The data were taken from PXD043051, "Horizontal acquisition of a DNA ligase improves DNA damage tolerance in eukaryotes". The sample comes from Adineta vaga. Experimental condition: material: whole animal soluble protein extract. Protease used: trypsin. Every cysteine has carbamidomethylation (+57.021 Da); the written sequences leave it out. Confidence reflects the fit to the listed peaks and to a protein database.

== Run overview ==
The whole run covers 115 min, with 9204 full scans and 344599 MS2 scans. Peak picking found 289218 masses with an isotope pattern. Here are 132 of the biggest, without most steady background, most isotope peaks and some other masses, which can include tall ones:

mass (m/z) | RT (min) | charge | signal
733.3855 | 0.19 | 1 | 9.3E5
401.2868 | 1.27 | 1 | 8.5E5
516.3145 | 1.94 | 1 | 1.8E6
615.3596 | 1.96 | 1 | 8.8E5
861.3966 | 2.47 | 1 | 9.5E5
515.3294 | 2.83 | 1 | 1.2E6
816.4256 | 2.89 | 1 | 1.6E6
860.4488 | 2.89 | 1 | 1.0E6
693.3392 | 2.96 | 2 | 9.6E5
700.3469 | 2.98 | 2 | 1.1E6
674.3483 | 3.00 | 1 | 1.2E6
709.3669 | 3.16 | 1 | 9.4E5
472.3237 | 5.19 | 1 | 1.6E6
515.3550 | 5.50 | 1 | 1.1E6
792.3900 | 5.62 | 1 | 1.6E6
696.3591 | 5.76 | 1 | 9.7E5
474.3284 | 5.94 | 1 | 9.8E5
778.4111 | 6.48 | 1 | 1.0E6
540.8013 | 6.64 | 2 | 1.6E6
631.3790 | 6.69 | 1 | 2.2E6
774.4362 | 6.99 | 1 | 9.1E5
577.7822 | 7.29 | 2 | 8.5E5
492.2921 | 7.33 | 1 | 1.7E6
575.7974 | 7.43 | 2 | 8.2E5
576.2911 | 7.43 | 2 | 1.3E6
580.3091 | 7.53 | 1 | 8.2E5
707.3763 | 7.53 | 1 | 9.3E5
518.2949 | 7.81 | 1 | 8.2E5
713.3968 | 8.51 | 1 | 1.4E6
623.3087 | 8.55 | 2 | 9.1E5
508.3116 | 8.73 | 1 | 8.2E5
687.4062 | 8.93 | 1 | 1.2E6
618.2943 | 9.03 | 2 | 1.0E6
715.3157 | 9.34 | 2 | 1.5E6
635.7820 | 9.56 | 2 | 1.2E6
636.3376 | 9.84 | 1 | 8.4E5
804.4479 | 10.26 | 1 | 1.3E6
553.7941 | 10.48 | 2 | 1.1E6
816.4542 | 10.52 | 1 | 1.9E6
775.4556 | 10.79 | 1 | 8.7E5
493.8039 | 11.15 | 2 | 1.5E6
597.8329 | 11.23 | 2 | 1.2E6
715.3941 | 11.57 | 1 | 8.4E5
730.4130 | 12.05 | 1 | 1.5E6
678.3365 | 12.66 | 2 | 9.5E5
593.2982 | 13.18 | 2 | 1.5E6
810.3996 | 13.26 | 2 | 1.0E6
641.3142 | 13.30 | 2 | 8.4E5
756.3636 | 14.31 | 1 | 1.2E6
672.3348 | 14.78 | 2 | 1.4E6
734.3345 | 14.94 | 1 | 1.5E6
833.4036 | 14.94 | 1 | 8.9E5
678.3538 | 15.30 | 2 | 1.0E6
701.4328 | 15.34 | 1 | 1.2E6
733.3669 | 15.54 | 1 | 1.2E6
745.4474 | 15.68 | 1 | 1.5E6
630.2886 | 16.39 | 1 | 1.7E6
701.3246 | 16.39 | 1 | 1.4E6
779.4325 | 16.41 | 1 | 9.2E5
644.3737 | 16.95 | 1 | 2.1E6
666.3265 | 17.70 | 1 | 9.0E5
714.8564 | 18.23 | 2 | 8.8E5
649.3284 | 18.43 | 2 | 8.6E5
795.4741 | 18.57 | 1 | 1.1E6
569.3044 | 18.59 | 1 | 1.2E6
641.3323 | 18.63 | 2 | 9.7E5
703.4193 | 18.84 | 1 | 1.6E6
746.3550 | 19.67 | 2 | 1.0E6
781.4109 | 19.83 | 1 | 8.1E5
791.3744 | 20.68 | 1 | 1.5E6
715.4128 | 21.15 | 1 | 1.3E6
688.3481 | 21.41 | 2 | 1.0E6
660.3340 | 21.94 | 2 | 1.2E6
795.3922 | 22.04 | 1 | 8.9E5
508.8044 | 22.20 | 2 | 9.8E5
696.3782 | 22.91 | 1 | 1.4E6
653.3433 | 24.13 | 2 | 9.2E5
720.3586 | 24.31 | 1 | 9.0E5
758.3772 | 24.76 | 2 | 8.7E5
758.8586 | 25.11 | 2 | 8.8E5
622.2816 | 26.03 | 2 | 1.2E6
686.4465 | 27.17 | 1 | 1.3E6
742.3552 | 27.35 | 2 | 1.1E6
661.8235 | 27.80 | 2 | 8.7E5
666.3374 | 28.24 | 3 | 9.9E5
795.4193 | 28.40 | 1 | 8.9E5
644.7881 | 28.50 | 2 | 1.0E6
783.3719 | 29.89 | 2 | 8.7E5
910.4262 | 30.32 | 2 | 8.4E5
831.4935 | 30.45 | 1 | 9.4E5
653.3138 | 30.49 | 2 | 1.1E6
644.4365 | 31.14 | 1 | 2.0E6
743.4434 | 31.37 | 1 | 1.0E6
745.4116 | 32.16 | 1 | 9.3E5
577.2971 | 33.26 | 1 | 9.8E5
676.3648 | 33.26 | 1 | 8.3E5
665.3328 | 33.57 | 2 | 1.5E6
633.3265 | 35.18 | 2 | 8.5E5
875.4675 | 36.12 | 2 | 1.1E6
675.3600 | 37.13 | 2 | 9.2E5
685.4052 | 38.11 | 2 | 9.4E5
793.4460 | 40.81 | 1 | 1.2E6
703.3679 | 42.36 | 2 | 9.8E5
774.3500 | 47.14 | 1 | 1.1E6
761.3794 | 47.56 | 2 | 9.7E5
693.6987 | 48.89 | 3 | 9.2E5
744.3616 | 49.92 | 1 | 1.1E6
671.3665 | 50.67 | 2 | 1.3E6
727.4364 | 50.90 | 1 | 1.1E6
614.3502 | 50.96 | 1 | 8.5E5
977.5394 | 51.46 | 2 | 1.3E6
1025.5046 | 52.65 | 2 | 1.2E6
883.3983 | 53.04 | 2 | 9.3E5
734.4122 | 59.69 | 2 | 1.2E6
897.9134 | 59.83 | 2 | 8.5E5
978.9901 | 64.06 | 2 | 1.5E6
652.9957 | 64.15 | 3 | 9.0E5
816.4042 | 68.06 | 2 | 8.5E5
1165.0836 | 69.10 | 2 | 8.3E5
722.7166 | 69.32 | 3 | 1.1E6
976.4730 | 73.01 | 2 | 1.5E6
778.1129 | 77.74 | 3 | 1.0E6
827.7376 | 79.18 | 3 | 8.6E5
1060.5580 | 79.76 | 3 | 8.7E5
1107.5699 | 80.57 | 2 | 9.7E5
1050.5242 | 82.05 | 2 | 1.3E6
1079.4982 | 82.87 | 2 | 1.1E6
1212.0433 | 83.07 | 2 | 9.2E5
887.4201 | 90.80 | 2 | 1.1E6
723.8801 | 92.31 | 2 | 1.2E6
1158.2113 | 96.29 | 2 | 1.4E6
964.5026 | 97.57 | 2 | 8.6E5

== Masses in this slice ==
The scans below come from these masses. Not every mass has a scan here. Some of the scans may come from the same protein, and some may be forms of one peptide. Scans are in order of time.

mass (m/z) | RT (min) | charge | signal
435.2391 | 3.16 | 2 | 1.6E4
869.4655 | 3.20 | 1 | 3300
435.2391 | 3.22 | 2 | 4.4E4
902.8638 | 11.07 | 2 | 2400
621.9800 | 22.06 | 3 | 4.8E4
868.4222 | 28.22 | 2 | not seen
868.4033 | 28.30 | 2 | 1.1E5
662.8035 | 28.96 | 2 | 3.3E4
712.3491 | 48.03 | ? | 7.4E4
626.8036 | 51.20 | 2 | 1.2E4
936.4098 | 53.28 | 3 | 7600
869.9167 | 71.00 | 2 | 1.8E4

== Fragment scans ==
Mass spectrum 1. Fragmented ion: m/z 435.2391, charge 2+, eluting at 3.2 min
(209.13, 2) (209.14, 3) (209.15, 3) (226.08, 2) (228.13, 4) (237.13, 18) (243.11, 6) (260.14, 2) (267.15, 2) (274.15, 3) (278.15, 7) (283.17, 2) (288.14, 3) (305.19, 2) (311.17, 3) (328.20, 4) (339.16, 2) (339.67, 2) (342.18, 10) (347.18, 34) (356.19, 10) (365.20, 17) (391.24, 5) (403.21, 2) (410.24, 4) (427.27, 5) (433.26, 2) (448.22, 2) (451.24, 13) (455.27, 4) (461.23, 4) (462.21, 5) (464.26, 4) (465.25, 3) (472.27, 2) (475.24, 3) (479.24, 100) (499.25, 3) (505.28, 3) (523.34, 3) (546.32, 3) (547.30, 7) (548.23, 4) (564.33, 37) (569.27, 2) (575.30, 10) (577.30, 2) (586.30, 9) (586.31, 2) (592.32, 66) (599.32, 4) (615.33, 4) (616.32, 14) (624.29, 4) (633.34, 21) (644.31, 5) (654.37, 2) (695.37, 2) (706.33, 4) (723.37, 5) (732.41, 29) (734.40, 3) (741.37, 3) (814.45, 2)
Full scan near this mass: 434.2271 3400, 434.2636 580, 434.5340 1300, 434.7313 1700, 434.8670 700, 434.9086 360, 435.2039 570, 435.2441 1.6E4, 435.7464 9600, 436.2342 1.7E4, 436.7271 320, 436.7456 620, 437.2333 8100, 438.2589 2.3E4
Matches:
* HVQNIMK: very high, 99%
Fragment matches: a2 209.14, int. VQ 228.13, b2 237.13, int. QN 243.11, y2 278.15, int. VQN 342.18, b3-H2O 347.18, int. QNI 356.19, b3 365.20, y3 391.24, a4 451.24, int. VQNI 455.27, b4-H2O 461.23, b4-NH3 462.21, b4 479.24, y4 505.28, a5 564.33, b5-NH3 575.30, b5 592.32, y5-NH3 616.32, y5 633.34, a6 695.37, b6-NH3 706.33, b6 723.37, y6 732.41

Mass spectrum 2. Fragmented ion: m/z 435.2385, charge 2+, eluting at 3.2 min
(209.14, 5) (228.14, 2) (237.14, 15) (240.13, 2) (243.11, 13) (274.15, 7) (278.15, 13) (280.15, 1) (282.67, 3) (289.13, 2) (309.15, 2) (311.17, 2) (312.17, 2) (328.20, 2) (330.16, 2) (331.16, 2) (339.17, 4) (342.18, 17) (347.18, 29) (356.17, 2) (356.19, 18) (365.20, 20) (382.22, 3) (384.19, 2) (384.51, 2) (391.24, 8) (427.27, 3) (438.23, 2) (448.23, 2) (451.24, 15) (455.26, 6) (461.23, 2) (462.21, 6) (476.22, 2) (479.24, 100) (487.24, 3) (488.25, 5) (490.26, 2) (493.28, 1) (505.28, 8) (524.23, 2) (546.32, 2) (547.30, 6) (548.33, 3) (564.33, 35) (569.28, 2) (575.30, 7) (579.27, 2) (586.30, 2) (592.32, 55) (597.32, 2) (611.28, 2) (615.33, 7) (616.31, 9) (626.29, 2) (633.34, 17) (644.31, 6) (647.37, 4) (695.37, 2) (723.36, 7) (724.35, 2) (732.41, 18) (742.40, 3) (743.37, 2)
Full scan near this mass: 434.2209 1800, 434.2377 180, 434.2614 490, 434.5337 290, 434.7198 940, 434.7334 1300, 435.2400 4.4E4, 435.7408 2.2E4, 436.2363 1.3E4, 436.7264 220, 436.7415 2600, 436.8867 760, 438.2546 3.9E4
The same precursor as scan 1 and at about the same time. The peaks in common include scan 1's b4, b5, b6, y2, y3, y4, y5 and y6.
Matches:
* HVQNIMK: very high, 99%
Fragment matches: a2 209.14, b2 237.14, int. QN 243.11, y2 278.15, int. VQN 342.18, b3-H2O 347.18, int. QNI 356.19, b3 365.20, y3 391.24, a4 451.24, int. VQNI 455.26, b4-H2O 461.23, b4-NH3 462.21, b4 479.24, int. QNIM 487.24, y4-NH3 488.25, y4 505.28, a5 564.33, b5-NH3 575.30, b5 592.32, y5-NH3 616.31, y5 633.34, a6 695.37, b6 723.36, y6 732.41

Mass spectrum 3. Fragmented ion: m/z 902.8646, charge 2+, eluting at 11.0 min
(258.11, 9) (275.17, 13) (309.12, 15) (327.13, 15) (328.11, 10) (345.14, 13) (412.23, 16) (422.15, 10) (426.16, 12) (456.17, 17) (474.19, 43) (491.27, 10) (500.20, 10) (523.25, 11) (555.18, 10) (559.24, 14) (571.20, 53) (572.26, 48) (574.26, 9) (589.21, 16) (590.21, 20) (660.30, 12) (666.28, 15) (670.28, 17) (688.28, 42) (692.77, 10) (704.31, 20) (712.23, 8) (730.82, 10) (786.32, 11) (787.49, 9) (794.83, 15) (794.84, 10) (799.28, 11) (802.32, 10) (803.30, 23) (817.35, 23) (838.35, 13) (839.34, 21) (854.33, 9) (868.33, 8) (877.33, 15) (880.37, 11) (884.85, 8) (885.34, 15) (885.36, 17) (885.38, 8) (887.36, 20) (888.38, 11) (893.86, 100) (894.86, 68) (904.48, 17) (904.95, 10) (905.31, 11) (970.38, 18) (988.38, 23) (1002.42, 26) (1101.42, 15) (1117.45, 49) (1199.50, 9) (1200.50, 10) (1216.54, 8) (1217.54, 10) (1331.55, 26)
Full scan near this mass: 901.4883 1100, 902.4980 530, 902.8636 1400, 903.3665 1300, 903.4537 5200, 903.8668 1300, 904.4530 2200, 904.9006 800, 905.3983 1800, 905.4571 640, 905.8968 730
Matches:
* ESQEDVDNANMCHQK: very high, 99%
Fragment matches: int. QE 258.11, y2 275.17, b3-H2O 327.13, b3-NH3 328.11, b3 345.14, y3 412.23, b4-H2O 456.17, b4 474.19, b5-H2O 571.20, y4 572.26, b5 589.21, y11++ 666.28, b6-H2O 670.28, b6 688.28, y13-NH3++ 786.32, y13++ 794.83, b7 803.30, y6 817.35, y14++ 838.35, y7 888.38, precursor-H2O++ 893.86, b9-H2O 970.38, b9 988.38, y8 1002.42, y9 1117.45, y10-NH3 1199.50, y10-NH3 isotope 1200.50, y10 1216.54, y10 isotope 1217.54, y11 1331.55

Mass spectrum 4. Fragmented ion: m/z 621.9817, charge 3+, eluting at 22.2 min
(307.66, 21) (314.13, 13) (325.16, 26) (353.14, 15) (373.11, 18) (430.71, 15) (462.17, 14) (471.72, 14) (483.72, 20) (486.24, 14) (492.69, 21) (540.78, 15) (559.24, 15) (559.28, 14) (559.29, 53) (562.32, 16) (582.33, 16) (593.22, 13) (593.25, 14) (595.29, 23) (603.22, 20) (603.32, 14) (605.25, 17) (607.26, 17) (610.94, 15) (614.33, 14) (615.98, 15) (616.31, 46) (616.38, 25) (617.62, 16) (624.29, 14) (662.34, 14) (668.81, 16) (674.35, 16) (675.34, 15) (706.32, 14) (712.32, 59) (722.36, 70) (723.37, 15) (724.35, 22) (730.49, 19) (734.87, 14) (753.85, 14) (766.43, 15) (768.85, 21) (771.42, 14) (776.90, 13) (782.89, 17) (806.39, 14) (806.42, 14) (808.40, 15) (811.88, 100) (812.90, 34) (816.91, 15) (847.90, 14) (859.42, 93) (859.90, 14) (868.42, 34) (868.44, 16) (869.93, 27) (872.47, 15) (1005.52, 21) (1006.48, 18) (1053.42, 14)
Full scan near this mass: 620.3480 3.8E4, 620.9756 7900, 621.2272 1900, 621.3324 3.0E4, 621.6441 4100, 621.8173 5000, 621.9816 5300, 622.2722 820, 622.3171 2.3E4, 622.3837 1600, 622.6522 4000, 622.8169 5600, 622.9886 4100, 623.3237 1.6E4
Matches:
* KLAQSAQMFHYQQQR: very high, 99%
Fragment matches: y4 559.29, b6-NH3 582.33, precursor-H2O+++ 615.98, precursor-NH3+++ 616.31, y10++ 668.81, y11++ 712.32, y5 722.36, y13++ 811.88, y6 859.42, y14-NH3++ 859.90, y14++ 868.42, b9 1005.52, y7 1006.48

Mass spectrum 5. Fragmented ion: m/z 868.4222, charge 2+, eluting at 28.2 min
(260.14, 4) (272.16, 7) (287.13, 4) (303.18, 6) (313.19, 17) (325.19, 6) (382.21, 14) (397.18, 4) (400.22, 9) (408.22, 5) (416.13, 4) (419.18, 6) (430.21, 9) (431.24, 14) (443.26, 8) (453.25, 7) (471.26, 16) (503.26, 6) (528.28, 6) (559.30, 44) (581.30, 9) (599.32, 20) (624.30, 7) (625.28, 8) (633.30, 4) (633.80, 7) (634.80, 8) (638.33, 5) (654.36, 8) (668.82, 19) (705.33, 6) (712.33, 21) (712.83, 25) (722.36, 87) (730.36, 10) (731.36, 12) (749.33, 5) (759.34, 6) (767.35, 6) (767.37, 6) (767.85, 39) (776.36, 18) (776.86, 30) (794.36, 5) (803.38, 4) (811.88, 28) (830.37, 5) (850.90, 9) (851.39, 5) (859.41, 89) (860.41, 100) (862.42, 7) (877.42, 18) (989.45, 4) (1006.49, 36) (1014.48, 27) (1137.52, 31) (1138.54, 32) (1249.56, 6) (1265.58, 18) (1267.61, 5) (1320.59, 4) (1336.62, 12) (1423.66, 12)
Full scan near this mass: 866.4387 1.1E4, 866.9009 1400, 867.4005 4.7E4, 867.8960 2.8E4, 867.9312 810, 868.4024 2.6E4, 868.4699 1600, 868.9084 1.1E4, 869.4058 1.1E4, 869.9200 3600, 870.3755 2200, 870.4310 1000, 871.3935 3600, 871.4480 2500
Relative to scan 4, this peptide measures about 128.09 Da lighter. Recurring here: that scan's y4, y5, y6, y7, y10++, y11++ and y13++. Moved by the same mass: scan 4's b9 to 877.42 (b8 here).
Matches:
* LAQSAQMFHYQQQR: very high, 99%
Fragment matches: int. AQS 287.13, y2 303.18, b3 313.19, b4-H2O 382.21, b4 400.22, y3 431.24, a5 443.26, b5-H2O 453.25, b5 471.26, y4 559.30, b6-H2O 581.30, b6 599.32, y9++ 633.30, y10++ 668.82, y5-NH3 705.33, y11++ 712.33, y11++ isotope 712.83, y5 722.36, b7 730.36, y12-NH3++ 767.85, y12++ 776.36, y12++ isotope 776.86, y13++ 811.88, y6 859.41, b8 877.42, y7-NH3 989.45, y7 1006.49, b9 1014.48, y8 1137.52, y8 isotope 1138.54, y9 1265.58, y10 1336.62, y11 1423.66

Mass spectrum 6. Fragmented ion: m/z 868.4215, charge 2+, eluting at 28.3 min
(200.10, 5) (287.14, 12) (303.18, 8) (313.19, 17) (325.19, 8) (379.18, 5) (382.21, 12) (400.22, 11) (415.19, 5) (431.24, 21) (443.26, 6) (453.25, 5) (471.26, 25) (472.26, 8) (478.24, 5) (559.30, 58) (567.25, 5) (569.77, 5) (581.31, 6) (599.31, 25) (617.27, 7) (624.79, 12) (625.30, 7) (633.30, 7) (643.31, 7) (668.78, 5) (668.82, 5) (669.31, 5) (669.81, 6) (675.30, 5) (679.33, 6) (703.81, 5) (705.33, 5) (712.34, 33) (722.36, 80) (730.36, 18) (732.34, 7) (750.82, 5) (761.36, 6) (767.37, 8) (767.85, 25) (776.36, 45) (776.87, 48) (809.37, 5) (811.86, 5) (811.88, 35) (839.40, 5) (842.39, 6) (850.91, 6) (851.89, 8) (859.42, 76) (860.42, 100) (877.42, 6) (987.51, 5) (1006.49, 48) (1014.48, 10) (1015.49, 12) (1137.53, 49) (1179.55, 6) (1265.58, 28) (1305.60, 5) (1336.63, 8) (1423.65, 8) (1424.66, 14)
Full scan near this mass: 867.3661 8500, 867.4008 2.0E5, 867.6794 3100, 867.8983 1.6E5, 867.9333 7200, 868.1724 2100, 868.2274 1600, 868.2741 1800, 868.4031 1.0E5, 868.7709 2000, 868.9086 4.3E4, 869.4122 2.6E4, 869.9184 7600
Same precursor as scan 5 and at about the same time. The peaks in common include that scan's y9, y9++, y10, y10++, y11, y11++, y12++ and y13++.
Matches:
* LAQSAQMFHYQQQR: very high, 99%
Fragment matches: int. AQ 200.10, int. AQS 287.14, y2 303.18, b3 313.19, b4-H2O 382.21, b4 400.22, int. QSAQ 415.19, y3 431.24, a5 443.26, b5-H2O 453.25, b5 471.26, y4 559.30, b6-H2O 581.31, b6 599.31, y9-NH3++ 624.79, y9++ 633.30, y10++ 668.82, y11-NH3++ 703.81, y5-NH3 705.33, y11++ 712.34, y5 722.36, b7 730.36, y12-NH3++ 767.85, y12++ 776.36, y12++ isotope 776.87, y13++ 811.88, y6-NH3 842.39, y6 859.42, b8 877.42, y7 1006.49, b9 1014.48, b9 isotope 1015.49, y8 1137.53, y9 1265.58, b11 1305.60, y10 1336.63, y11 1423.65, y11 isotope 1424.66

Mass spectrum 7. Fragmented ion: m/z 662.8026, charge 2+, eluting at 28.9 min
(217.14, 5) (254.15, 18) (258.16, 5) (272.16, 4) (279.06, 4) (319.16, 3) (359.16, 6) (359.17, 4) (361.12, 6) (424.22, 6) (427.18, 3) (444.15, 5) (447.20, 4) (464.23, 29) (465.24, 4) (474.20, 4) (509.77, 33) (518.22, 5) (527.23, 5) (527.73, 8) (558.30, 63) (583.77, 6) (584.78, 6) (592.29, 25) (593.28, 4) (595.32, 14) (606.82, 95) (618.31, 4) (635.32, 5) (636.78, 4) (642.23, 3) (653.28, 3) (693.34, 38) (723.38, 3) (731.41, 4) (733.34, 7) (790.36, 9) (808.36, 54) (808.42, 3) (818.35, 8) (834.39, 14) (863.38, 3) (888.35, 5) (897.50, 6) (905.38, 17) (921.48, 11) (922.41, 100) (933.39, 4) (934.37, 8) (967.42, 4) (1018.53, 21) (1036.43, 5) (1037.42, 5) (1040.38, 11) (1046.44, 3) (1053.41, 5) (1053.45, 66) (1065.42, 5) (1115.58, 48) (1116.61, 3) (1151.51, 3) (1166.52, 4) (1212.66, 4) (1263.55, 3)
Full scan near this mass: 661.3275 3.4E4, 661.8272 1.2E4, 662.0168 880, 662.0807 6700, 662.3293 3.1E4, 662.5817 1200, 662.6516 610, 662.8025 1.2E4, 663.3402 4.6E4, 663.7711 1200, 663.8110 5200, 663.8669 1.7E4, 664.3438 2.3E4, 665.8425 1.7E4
Matches:
* ASIMNDTQSMAR: very high, 99%
Fragment matches: b3-H2O 254.15, b3 272.16, int. IMN 359.17, int. MND 361.12, y4-NH3 447.20, y4 464.23, int. IMND 474.20, y9-H2O++ 518.22, y9++ 527.23, y10++ 583.77, y5 592.29, y6 693.34, y7-H2O 790.36, y7 808.36, y8-NH3 905.38, y8 922.41, y9-NH3 1036.43, y9 1053.45, y10 1166.52

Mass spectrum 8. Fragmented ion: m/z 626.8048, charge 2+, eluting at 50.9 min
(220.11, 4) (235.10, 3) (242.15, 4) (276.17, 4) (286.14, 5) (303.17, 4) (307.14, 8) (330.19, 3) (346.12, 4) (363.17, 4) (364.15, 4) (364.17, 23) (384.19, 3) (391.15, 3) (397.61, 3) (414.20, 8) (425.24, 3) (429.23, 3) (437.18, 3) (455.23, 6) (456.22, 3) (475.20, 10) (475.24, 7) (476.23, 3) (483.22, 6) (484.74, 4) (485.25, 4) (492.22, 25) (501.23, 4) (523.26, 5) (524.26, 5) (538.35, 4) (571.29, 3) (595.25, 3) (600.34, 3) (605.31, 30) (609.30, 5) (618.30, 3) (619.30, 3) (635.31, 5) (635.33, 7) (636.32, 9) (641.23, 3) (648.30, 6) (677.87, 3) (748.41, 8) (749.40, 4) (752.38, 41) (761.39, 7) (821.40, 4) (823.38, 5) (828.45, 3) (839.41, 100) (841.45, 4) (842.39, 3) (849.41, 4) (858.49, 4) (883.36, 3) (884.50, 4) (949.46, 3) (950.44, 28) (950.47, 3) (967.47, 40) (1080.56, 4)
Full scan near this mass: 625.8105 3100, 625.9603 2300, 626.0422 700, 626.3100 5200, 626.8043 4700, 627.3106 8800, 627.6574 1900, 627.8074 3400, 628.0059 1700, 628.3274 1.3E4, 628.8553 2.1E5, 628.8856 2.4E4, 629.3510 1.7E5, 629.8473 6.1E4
Matches:
* GDIQSFLQGCK: very high, 99%
Fragment matches: b3 286.14, y2 307.14, int. QGC 346.12, int. QSF 363.17, y3 364.17, b4 414.20, y4-NH3 475.20, y8-H2O++ 475.24, b5-H2O 483.22, y4 492.22, b5 501.23, y5 605.31, b6 648.30, y6 752.38, b7 761.39, y7-H2O 821.40, y7 839.41, y8-H2O 949.46, y8-NH3 950.44, y8 967.47, y9 1080.56

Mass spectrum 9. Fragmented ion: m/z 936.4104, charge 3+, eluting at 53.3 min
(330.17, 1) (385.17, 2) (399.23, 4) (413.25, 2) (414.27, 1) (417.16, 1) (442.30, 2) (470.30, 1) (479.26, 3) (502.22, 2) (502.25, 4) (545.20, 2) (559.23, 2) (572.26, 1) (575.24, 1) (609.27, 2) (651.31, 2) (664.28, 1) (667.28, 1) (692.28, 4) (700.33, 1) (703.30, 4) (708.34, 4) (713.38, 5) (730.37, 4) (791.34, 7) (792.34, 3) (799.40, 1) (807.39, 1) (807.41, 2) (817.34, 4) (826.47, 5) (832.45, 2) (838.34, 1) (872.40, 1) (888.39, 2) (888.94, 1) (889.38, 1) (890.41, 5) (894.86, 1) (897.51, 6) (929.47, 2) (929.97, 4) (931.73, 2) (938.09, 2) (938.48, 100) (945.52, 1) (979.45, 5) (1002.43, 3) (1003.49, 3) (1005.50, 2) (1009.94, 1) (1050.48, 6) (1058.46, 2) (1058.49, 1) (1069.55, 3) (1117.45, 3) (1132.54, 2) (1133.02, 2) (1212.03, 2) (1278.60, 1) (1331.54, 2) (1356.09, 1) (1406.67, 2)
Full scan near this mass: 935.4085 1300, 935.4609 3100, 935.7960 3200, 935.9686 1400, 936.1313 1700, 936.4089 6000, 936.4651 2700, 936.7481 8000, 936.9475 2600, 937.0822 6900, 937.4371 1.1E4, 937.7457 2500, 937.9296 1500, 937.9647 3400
Compared with scan 3, this peptide measures about 1002.49 Da heavier. Recurring here: that scan's y4, y6, y7, y8, y9, y11 and y14++.
Matches:
* PTGECFVVLESQEDVDNANMCHQK: very high, 99%
Fragment matches: int. LES 330.17, b4 385.17, b5 545.20, y9++ 559.23, y4 572.26, a6 664.28, b6 692.28, y5 703.30, b7 791.34, y6 817.34, y14++ 838.34, b8-H2O 872.40, y7 888.39, b8 890.41, y8 1002.43, b9 1003.49, y18++ 1058.46, y9 1117.45, b10 1132.54, y20++ 1212.03, y11 1331.54

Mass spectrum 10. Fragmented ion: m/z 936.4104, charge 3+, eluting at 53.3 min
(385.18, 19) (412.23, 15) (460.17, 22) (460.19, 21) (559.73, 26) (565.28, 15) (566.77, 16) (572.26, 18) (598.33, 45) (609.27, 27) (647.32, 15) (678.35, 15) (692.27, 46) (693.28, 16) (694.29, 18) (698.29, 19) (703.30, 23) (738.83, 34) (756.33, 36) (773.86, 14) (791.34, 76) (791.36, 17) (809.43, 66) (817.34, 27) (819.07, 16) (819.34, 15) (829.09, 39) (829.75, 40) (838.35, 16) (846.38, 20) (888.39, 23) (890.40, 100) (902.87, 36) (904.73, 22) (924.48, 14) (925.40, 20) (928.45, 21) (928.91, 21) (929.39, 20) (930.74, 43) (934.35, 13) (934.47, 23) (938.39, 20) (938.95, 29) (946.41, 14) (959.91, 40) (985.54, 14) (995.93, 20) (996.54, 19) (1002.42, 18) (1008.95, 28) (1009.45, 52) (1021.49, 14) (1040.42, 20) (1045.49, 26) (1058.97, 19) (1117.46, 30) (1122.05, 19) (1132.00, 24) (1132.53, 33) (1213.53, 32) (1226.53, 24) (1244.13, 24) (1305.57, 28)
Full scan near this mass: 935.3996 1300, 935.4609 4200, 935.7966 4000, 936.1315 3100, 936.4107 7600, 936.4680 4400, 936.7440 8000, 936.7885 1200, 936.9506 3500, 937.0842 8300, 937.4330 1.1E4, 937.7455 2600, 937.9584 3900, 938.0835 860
Same precursor as scan 9 and at about the same time. Recurring here: that scan's b10, y4, y5, y6, y7, y8, y9 and y14++.
Matches:
* PTGECFVVLESQEDVDNANMCHQK: very high, 99%
Fragment matches: y3 412.23, y4 572.26, b6 692.27, y5 703.30, b7 791.34, y6 817.34, y14++ 838.35, y7 888.39, b8 890.40, y15++ 902.87, precursor-NH3+++ 930.74, y8 1002.42, y17++ 1008.95, y17++ isotope 1009.45, y9 1117.46, y19++ 1132.00, b10 1132.53

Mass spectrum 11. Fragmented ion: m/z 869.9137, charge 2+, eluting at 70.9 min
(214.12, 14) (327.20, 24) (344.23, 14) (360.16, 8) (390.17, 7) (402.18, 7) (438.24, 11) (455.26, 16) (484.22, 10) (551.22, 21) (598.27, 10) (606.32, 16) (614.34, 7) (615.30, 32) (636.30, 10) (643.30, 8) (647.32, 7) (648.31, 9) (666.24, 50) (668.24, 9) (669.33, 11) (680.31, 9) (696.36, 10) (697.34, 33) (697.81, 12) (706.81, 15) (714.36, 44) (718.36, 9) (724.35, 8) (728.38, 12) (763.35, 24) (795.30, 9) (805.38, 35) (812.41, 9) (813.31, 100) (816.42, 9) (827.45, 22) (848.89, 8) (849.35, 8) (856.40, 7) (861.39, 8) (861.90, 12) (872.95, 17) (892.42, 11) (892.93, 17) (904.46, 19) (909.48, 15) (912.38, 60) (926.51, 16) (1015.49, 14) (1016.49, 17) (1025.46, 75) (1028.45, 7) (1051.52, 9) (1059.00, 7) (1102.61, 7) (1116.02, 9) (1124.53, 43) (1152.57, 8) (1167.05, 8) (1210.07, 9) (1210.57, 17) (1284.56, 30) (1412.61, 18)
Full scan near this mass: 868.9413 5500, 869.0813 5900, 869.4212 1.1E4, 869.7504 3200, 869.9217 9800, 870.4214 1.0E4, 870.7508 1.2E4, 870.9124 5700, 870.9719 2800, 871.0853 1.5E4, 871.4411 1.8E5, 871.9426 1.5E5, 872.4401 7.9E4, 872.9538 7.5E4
Matches:
* VNLQCVLVFDCDEK: very high, 99%
Fragment matches: b2 214.12, b3 327.20, b4-NH3 438.24, b4 455.26, y4 551.22, b5-NH3 598.27, b5 615.30, y5 666.24, b6-NH3 697.34, y11-H2O++ 697.81, y11++ 706.81, b6 714.36, y12++ 763.35, y6-H2O 795.30, y6 813.31, b7 827.45, precursor-NH3++ 861.39, precursor-NH3++ isotope 861.90, b8-NH3 909.48, y7 912.38, b8 926.51, y8 1025.46, y9 1124.53, y10 1284.56, y11 1412.61

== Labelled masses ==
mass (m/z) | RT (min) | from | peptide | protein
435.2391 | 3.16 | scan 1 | HVQNIMK | adenylate kinase (A0A814NVY2)
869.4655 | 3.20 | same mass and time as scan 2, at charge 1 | HVQNIMK | adenylate kinase (A0A814NVY2)
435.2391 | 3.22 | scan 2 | HVQNIMK | adenylate kinase (A0A814NVY2)
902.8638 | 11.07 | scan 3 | ESQEDVDNANMCHQK | RRM domain-containing protein (A0A814A9H8)
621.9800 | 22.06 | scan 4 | KLAQSAQMFHYQQQR | Neural proliferation differentiation and control protein 1 (A0A813MJ51)
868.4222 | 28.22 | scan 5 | LAQSAQMFHYQQQR | Neural proliferation differentiation and control protein 1 (A0A813MJ51)
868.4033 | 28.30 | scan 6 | LAQSAQMFHYQQQR | Neural proliferation differentiation and control protein 1 (A0A813MJ51)
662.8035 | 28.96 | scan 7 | ASIMNDTQSMAR | a variant or close relative of RRM domain-containing protein (A0A814A9H8)
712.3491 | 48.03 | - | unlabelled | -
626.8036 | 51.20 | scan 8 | GDIQSFLQGCK | a variant or close relative of RRM domain-containing protein (A0A814A9H8)
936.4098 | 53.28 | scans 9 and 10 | PTGECFVVLESQEDVDNANMCHQK | RRM domain-containing protein (A0A814A9H8)
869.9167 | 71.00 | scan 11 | VNLQCVLVFDCDEK | adenylate kinase (A0A814NVY2)

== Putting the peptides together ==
- Scans 1, 2 and 11: 2 peptides of adenylate kinase (EDS130_LOCUS19881, A0A814NVY2, Adineta ricciae). These scans cover residues 110-123 and 185-191 of its 194 residues.
- Scans 3, 7, 8, 9 and 10: 4 peptides of RRM domain-containing protein (EDS130_LOCUS10303, A0A814A9H8, Adineta ricciae) or of its close relatives.
- Scans 4, 5 and 6: 2 peptides of Neural proliferation differentiation and control protein 1 (EDS130_LOCUS242, A0A813MJ51, Adineta ricciae). These scans cover residues 240-254 of its 336 residues.